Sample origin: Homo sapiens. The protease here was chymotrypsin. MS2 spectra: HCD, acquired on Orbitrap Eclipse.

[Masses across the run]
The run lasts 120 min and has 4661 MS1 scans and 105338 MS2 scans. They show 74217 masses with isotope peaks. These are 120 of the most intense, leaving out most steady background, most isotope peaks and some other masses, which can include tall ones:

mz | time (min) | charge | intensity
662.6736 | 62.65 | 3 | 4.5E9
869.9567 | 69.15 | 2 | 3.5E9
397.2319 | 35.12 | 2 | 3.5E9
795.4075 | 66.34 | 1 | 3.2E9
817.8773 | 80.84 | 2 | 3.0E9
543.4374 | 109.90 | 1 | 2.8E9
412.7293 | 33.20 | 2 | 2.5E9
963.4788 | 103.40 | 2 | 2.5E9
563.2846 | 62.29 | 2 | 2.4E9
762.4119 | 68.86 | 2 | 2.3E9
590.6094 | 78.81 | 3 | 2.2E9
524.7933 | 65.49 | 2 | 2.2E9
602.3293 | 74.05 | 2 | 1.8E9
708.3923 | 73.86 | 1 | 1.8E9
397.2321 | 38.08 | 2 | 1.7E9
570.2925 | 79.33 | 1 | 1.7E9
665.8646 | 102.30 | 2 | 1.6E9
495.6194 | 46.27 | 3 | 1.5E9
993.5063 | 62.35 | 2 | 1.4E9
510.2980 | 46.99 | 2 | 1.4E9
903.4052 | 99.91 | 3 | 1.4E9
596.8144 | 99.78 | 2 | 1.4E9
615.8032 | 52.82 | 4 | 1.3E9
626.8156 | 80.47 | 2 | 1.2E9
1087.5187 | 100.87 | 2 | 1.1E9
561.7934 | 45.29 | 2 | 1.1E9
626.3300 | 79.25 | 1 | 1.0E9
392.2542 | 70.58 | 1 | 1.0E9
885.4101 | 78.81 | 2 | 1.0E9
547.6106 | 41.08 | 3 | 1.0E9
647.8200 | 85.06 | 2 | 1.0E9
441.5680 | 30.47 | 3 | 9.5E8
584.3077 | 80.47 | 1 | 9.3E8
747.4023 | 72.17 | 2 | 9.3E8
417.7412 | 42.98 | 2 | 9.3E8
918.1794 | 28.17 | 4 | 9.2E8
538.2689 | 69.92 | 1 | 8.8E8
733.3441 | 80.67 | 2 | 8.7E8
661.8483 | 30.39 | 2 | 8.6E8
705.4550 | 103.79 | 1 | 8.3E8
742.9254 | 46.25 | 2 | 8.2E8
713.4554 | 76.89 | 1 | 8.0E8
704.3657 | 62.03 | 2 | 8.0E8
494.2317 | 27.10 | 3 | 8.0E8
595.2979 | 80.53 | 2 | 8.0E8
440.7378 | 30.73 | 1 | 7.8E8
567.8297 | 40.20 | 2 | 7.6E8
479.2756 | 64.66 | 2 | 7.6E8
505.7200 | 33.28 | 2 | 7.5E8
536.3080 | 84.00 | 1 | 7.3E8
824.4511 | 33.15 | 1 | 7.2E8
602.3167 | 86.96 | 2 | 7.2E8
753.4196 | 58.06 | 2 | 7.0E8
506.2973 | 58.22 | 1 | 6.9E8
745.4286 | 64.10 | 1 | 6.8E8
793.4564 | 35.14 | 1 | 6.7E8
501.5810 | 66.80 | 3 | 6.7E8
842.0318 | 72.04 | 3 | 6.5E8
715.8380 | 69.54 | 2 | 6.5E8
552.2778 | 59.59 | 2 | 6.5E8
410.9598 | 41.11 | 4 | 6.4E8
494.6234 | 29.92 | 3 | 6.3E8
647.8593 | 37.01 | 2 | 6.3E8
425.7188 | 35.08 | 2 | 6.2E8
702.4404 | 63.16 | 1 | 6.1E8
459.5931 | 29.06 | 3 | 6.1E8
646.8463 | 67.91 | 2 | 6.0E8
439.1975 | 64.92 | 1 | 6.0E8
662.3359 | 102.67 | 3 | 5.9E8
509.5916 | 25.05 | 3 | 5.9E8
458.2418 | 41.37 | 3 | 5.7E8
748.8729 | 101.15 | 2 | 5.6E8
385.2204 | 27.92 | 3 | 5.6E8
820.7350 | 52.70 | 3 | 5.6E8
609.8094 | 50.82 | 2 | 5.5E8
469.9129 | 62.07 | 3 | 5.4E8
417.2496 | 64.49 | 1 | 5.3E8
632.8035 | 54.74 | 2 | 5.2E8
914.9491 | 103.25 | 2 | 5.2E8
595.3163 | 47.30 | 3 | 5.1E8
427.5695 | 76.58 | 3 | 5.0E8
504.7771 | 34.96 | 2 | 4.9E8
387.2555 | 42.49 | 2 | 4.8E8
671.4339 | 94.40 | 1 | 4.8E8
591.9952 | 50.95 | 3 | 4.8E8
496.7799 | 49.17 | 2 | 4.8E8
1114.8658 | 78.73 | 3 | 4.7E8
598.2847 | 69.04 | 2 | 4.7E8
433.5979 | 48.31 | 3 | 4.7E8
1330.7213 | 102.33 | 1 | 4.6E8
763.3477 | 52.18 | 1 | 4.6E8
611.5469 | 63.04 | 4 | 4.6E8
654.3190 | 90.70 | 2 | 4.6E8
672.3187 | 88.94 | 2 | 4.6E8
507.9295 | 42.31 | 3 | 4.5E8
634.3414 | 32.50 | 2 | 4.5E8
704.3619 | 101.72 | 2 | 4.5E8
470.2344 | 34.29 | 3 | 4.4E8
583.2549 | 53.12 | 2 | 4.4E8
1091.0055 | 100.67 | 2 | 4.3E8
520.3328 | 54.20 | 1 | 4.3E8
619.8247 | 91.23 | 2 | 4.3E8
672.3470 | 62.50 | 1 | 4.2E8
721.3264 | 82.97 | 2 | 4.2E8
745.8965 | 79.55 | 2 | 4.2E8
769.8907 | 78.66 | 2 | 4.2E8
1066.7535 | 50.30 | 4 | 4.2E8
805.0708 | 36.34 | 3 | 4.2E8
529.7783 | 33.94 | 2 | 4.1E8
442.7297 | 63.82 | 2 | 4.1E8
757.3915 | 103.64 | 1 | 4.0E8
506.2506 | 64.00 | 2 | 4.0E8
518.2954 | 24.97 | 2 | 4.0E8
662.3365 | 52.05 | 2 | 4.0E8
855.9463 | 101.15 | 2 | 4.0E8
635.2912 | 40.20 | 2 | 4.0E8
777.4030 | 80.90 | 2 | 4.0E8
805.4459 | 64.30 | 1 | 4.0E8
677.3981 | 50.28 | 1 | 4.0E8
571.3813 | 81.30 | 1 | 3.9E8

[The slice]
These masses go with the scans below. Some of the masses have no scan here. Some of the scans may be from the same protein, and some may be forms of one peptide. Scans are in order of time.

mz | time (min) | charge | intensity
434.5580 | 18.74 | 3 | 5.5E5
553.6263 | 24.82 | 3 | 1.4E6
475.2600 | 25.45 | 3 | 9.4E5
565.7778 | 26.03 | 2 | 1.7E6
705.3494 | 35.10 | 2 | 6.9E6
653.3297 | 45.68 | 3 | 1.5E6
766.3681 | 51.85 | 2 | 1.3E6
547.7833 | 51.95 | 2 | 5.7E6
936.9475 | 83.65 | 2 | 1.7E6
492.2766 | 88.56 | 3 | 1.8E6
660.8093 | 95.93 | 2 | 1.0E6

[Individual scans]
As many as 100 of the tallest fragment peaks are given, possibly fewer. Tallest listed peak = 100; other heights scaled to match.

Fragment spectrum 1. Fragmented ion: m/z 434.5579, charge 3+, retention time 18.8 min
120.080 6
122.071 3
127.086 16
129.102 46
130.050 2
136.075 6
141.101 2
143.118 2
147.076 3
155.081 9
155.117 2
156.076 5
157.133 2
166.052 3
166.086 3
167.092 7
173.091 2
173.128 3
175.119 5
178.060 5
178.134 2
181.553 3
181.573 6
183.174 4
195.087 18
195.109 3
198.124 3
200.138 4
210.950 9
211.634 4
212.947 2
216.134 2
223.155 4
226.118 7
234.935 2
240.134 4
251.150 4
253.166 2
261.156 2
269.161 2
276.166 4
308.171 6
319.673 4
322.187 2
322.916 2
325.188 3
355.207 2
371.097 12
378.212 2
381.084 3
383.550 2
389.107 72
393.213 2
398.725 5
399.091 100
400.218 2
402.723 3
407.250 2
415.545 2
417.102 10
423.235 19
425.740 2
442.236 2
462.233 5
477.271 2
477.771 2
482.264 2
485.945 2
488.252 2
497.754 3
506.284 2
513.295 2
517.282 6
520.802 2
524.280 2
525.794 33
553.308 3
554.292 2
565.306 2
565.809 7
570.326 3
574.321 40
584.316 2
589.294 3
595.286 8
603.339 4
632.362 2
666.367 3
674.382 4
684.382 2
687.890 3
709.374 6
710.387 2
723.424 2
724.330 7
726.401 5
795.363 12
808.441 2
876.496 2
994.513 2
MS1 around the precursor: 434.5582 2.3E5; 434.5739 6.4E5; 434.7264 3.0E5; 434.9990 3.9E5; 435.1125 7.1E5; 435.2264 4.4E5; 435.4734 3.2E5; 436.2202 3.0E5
Candidate: GHIAKAEGDTRF [90%]
Source protein: Kinesin-like protein KIF3A (KIF3A, Q9Y496)
Peak assignments:
y1 +F 166.086
y2 +R 322.187
y3 +T 423.235
y5 +GD 595.286
y6 +E 724.330
y7 +A 795.363
y8^2 +K 462.233
y9 +A 994.513
y9^2 497.754
y10^2 +I 554.292
b2 +GH 195.087
b3 +I 308.171
a2 167.092
Imm-F 120.080

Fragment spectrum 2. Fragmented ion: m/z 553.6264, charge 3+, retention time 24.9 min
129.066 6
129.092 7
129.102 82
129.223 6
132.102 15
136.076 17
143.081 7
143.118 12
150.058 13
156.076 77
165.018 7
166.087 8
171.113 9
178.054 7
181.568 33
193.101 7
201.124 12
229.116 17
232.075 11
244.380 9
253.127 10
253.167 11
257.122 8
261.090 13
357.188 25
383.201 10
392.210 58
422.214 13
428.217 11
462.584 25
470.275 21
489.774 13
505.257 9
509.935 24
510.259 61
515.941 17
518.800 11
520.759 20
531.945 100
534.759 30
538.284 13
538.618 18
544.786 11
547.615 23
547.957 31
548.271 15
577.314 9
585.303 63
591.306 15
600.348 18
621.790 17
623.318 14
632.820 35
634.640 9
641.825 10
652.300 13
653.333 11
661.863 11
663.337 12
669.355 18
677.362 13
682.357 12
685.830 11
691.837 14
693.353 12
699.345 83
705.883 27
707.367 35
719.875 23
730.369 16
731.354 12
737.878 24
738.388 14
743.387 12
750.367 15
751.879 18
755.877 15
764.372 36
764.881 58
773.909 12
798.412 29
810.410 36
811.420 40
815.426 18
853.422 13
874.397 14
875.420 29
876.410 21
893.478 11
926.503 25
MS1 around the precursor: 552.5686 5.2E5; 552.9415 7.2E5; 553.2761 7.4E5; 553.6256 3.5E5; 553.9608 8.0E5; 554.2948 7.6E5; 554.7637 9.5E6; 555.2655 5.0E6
Candidate: RAEIDNVKKQC[Carbamidomethyl]ANL [98%]
Source protein: Keratin, type II cytoskeletal 5 (KRT5, P13647) (or a close relative)
Peak assignments:
y1 +L 132.102
y13^2 751.879
b3 +RAE 357.188
b4 +I 470.275
b5 +D 585.303
b6 +N 699.345
b7 +V 798.412
b8 +K 926.503
b12^2 707.367
y2-17 229.116
b9-18^2 518.800
b11-17^2 663.337
b13-17^2 755.877
prec-18^3 547.615
prec-17^3 547.957

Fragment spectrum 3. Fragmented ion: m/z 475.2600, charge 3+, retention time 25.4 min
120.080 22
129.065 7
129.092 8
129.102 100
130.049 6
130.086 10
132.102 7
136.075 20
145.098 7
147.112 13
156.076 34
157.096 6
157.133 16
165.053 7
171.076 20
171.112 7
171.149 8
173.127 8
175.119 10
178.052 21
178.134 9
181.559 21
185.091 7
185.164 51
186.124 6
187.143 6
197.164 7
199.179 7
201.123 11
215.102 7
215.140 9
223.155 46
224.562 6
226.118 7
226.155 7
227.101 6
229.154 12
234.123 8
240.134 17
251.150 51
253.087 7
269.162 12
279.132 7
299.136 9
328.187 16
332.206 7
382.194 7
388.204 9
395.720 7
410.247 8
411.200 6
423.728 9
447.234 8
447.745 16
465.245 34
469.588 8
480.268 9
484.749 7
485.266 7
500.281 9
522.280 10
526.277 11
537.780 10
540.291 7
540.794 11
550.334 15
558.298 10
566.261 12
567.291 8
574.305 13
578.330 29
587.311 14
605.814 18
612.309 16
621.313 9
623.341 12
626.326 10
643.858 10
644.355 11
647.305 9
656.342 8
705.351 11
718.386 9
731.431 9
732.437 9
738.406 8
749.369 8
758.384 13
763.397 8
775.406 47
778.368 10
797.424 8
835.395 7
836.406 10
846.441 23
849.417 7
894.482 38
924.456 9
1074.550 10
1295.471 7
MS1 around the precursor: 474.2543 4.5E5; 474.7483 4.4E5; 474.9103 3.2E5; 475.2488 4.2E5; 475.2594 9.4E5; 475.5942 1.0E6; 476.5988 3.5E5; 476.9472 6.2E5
Candidate: HLVDLAGSERQAK [99%]
Source protein: Kinesin-like protein KIF3A (KIF3A, Q9Y496)
Peak assignments:
y1 +K 147.112
y6 718.386
y7 +G 775.406
y7^2 388.204
y8 +A 846.441
y8^2 423.728
y9^2 +L 480.268
y10 +D 1074.550
y10^2 537.780
y11^2 +V 587.311
y12^2 +L 643.858
b2 +HL 251.150
b4 +VD 465.245
b5 +L 578.330
y1-18 129.102
y1-17 130.086
y2-17 201.123
y7-17 758.384
b3-18 332.206
b4-18 447.234
a2 223.155
a5 550.334
prec-17^3 469.588
internal LVD 328.187
y12^2 isotope 644.355

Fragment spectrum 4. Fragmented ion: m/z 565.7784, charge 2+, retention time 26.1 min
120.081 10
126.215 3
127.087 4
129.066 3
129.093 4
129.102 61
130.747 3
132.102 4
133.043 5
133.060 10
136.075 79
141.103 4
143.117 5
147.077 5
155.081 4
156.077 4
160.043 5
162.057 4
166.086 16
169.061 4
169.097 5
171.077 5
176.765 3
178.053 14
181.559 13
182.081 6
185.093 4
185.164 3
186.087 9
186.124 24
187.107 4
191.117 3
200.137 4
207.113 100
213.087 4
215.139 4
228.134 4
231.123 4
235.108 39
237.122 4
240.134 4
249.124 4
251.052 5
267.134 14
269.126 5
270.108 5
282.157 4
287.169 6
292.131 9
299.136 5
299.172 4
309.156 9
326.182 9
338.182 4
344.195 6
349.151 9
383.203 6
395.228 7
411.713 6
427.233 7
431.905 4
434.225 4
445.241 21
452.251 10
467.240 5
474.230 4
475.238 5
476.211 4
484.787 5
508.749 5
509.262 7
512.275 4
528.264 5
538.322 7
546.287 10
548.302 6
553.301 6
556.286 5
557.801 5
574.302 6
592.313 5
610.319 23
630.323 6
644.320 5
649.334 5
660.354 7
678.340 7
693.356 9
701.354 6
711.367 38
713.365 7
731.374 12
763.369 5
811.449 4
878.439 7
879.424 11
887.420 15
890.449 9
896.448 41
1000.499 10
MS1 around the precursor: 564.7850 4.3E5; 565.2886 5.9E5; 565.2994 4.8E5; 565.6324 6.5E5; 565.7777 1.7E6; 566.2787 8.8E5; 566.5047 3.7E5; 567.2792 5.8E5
Candidate: AYGQTGTGKTF [99%]
Source protein: Kinesin-like protein KIF3A (KIF3A, Q9Y496) (or a close relative)
Peak assignments:
y1 +F 166.086
y2 +T 267.134
y3 +K 395.228
y4 +G 452.251
y5 +T 553.301
y6 +G 610.319
y7 +T 711.367
y9 +GQ 896.448
b2 +AY 235.108
b3 +G 292.131
y2-18 249.124
y6-18 592.313
y7-18 693.356
y9-18 878.439
y9-17 879.424
b10-18^2 474.230
a2 207.113
internal GQ 186.087
internal GK 186.124
internal TGK 287.169
internal GTGK 344.195
internal YGQ 349.151
Imm-F 120.081
Imm-Y 136.075

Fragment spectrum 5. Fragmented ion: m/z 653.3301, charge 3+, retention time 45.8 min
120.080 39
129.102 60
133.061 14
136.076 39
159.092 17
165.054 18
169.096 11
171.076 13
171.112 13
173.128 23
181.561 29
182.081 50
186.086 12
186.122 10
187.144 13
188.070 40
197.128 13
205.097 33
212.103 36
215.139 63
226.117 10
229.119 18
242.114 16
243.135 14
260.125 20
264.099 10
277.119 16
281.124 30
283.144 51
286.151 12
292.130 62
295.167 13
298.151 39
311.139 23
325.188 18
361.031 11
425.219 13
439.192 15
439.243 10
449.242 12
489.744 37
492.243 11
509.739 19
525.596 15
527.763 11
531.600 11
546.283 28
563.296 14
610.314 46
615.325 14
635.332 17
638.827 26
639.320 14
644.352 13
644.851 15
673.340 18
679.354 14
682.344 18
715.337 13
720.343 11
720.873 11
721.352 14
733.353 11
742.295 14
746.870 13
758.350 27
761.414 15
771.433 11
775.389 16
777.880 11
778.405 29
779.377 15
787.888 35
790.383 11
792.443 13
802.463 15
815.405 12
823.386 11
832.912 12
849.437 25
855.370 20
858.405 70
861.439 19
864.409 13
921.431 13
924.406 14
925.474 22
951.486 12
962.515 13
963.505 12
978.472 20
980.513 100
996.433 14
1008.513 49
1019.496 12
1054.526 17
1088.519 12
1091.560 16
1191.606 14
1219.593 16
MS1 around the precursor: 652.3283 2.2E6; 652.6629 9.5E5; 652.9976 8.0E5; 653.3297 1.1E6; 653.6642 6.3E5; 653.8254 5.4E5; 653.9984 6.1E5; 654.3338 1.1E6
Candidate: RSPNHGTVELQGSQTALY [90%]
Source protein: Plakophilin-4 (PKP4, Q99569)
Peak assignments:
y1 +Y 182.081
y2 +L 295.167
y6 682.344
y9 +LQG 980.513
b8 849.437
b8^2 425.219
b9 +E 978.472
b9^2 489.744
b10 +L 1091.560
b10^2 546.283
b11^2 +Q 610.314
b12^2 +G 638.827
y4-18 449.242
y7-18 721.352
y11-17 1191.606
b13-18^2 673.340
b15-18^2 787.888
Imm-Y 136.076

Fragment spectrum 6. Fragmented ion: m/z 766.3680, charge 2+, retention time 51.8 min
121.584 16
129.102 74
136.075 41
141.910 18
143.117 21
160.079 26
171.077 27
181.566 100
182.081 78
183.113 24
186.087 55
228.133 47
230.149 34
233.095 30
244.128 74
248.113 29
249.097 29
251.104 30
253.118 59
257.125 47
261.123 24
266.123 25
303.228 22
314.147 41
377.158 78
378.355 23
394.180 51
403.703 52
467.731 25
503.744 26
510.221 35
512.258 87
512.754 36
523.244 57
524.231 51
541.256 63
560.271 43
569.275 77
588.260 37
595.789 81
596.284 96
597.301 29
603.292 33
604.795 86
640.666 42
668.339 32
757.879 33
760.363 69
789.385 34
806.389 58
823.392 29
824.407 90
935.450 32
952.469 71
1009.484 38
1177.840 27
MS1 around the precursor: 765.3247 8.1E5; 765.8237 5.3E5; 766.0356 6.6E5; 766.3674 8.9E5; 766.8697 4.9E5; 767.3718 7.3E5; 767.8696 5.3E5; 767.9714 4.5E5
Candidate: QHQFPSVQANAAAY [99%]
Source protein: Plakophilin-4 (PKP4, Q99569)
Peak assignments:
y1 +Y 182.081
y2 +A 253.118
b2 +QH 266.123
b3 +Q 394.180
b4 +F 541.256
b7 +PSV 824.407
b8 +Q 952.469
b9^2 +A 512.258
b10^2 +N 569.275
b11^2 +A 604.795
b2-18 248.113
b2-17 249.097
b3-17 377.158
b4-18 523.244
b4-17 524.231
b7-18 806.389
b7-18^2 403.703
b8-17 935.450
b8-18^2 467.731
b9-17^2 503.744
b10-18^2 560.271
b11-18^2 595.789
b11-17^2 596.284
internal AN 186.087
internal VQ 228.133
internal ANA 257.125
internal QAN 314.147
internal PSVQAN 597.301
Imm-Y 136.075

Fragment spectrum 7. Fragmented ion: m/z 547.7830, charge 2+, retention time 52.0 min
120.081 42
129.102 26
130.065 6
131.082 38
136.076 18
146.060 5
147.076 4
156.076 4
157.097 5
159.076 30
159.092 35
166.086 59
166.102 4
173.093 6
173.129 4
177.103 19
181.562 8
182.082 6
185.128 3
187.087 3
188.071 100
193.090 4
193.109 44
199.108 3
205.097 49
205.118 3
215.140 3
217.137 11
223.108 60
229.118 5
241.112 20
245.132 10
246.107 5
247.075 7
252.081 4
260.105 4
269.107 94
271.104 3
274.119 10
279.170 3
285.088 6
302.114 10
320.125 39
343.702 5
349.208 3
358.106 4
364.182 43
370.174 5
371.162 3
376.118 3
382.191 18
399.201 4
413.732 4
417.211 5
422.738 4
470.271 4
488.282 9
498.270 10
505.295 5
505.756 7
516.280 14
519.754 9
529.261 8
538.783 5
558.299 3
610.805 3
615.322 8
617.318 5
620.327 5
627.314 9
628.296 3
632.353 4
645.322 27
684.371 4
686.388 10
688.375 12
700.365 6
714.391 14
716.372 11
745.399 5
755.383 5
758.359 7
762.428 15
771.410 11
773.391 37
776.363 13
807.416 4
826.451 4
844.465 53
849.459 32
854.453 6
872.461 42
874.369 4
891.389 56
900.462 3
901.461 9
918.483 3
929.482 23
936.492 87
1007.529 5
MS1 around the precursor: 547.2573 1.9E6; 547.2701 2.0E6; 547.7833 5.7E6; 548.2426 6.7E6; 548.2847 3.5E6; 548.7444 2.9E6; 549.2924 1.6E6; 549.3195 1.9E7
Candidate: SASSGRGLGVGF [99%]
Source protein: Keratin, type II cytoskeletal 5 (KRT5, P13647) (or a close relative)
Peak assignments:
y1 +F 166.086
y2 +G 223.108
y8 762.428
y9 +S 849.459
y10 +S 936.492
y11 +A 1007.529
b2 +SA 159.076
b3 +S 246.107
b8 716.372
b9 +G 773.391
b10 +V 872.461
b11 +G 929.482
y7-17 688.375
y8-17 745.399
y10-18 918.483
b9-18 755.383
b10-18 854.453
a2 131.082
a10 844.465
prec-18^2 538.783
Imm-F 120.081
Likely also present: KSNSVEMDW (2+, m/z 548.24): y1 205.097, y2 320.125, b4 417.211, b5 516.280, b6 645.322, b7 776.363, b8 891.389

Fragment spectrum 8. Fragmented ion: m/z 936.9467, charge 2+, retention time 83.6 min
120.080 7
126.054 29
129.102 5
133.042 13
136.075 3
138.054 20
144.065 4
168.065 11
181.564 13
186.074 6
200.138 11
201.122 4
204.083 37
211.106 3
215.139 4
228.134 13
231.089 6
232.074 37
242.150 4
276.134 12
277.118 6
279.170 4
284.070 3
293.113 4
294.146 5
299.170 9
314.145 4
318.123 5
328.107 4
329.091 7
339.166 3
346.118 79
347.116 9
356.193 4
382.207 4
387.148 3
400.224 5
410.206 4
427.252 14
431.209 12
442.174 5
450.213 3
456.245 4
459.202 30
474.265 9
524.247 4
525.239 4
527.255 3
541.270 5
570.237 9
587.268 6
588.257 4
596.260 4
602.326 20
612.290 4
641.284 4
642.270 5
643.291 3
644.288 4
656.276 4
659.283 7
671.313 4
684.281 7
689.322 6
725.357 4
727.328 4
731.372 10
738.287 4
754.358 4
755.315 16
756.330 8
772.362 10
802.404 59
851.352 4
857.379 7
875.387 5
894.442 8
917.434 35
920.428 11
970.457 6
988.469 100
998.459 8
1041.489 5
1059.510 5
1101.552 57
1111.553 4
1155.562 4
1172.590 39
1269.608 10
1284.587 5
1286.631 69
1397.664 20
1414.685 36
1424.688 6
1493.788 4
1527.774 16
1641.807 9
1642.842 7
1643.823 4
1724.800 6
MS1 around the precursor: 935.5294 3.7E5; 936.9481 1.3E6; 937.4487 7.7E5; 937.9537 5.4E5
Candidate: C[Carbamidomethyl]ANLQNAIADAEQRGEL [99%]
Source protein: Keratin, type II cytoskeletal 5 (KRT5, P13647) (or a close relative)
Peak assignments:
y4 474.265
y5 +Q 602.326
y6 +E 731.372
y7 +A 802.404
y8 +D 917.434
y9 +A 988.469
y10 +I 1101.552
y11 +A 1172.590
y12 +N 1286.631
y13 +Q 1414.685
y14 +L 1527.774
y15 +N 1641.807
b2 +C[Carbamidomethyl]A 232.074
b3 +N 346.118
b4 +L 459.202
y8-18^2 450.213
y9-18 970.457
y11-17 1155.562
y12-17 1269.608
y13-17 1397.664
b3-18 328.107
b3-17 329.091
b4-17 442.174
b5-17 570.237
b6-17 684.281
b7-17 755.315
a1 133.042
a3 318.123
a4 431.209
internal NL-28 200.138
internal NL 228.134
internal LQ 242.150
internal ANL 299.170
internal QNA 314.145
internal NLQ 356.193
internal ADAE 387.148

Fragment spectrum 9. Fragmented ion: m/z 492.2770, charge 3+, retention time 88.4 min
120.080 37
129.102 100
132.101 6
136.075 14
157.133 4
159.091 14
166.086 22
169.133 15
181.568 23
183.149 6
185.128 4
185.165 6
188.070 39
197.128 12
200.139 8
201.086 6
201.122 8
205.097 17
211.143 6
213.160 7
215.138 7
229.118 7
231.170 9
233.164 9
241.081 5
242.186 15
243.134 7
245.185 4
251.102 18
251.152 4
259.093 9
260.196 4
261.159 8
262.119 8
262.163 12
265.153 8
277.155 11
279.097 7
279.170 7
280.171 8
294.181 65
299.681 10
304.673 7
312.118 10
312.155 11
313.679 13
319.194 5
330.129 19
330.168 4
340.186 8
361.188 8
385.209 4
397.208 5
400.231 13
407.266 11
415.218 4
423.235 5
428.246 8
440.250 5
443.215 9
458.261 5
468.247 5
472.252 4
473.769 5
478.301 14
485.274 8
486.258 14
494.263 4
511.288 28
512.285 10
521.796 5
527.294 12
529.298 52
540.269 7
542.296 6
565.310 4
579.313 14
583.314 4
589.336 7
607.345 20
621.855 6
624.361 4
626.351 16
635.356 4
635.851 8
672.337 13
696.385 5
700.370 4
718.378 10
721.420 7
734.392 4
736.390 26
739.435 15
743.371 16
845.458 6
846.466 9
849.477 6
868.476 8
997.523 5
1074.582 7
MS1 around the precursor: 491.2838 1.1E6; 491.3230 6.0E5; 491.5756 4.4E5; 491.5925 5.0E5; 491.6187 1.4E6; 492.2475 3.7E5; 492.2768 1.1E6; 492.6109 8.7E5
Candidate: AKVETPLEEAIKF [99%]
Source protein: N-alpha-acetyltransferase 15, NatA auxiliary subunit (NAA15, Q9BXJ9)
Peak assignments:
y1 +F 166.086
y2 +K 294.181
y3 +I 407.266
y4 +A 478.301
y5 +E 607.345
y6 +E 736.390
y7 +L 849.477
y8^2 +P 473.769
b2 +AK 200.139
b4 +VE 428.246
b5 +T 529.298
b5^2 265.153
b6 +P 626.351
b6^2 313.679
b7 +L 739.435
b8 +E 868.476
b9 +E 997.523
y2-17 277.155
y5-18 589.336
y6-18 718.378
b5-18 511.288
b6-18^2 304.673
b7-18 721.420
internal EEA-18 312.118
internal VET-18 312.155
internal EEA 330.129
internal VET 330.168
internal PLE 340.186
internal LEEA 443.215
internal KVET 458.261
internal PLEEA 540.269
Imm-F 120.080

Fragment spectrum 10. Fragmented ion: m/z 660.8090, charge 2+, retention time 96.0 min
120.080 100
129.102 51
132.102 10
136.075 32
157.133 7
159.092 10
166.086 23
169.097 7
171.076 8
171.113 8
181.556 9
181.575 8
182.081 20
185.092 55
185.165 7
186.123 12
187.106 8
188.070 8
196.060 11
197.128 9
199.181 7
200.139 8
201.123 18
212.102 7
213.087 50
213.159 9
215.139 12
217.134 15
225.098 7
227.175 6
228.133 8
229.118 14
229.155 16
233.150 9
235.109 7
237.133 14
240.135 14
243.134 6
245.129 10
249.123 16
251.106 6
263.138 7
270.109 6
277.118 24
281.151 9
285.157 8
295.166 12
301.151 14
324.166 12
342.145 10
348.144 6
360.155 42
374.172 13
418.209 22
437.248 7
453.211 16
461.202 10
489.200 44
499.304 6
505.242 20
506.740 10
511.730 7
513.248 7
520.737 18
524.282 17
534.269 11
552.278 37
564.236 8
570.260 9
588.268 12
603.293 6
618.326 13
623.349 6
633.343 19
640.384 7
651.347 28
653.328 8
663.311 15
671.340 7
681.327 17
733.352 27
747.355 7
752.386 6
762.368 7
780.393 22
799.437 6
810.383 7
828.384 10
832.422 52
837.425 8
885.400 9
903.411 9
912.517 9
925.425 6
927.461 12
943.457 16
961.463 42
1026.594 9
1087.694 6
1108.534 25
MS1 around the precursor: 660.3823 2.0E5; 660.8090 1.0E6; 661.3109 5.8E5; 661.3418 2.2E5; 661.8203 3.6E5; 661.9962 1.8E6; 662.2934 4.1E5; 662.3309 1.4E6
Candidate: DPFEVDLSHVY [99%]
Source protein: Kinesin-like protein KIF3A (KIF3A, Q9Y496)
Peak assignments:
y1 +Y 182.081
y2 +V 281.151
y3 +H 418.209
y4 +S 505.242
y5 +L 618.326
y6 +D 733.352
y7 +V 832.422
y8 +E 961.463
y9 +F 1108.534
y10^2 +P 603.293
b2 +DP 213.087
b3 +F 360.155
b4 +E 489.200
b5 +V 588.268
b8 +DLS 903.411
b9^2 +H 520.737
y2-18 263.138
y8-18 943.457
b3-18 342.145
b5-18 570.260
b8-18 885.400
b9-18^2 511.730
a2 185.092
a4 461.202
internal LS 201.123
internal PF-28 217.134
internal SH 225.098
internal EV 229.118
internal HV 237.133
internal PF 245.129
internal FE-28 249.123
internal FE 277.118
internal SHV 324.166
internal PFE 374.172
internal DLSH 453.211
Imm-F 120.080
Imm-Y 136.075

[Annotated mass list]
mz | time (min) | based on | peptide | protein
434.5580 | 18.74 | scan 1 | GHIAKAEGDTRF | KIF3A
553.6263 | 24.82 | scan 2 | RAEIDNVKKQC[Carbamidomethyl]ANL | KRT5 (or a close relative)
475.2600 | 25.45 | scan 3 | HLVDLAGSERQAK | KIF3A
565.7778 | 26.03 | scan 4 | AYGQTGTGKTF | KIF3A (or a close relative)
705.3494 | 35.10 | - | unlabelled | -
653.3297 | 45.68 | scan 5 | RSPNHGTVELQGSQTALY | PKP4
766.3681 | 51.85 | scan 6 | QHQFPSVQANAAAY | PKP4
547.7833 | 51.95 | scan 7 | SASSGRGLGVGF | KRT5 (or a close relative)
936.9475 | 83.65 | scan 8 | C[Carbamidomethyl]ANLQNAIADAEQRGEL | KRT5 (or a close relative)
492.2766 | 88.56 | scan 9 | AKVETPLEEAIKF | NAA15
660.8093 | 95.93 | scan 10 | DPFEVDLSHVY | KIF3A

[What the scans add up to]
- Scans 1, 3, 4 and 10: 4 peptides of Kinesin-like protein KIF3A (KIF3A, Q9Y496). These scans cover residues 98-108, 132-143, 247-259 and 642-652 of its 699 residues. 1 of the peptides could also come from a close relative.
- Scans 2, 7 and 8: 3 peptides of Keratin, type II cytoskeletal 5 (KRT5, P13647). These scans cover residues 397-423 and 554-565 of its 590 residues.
- Scans 5 and 6: 2 peptides of Plakophilin-4 (PKP4, Q99569). These scans cover residues 426-443 and 538-551 of its 1192 residues.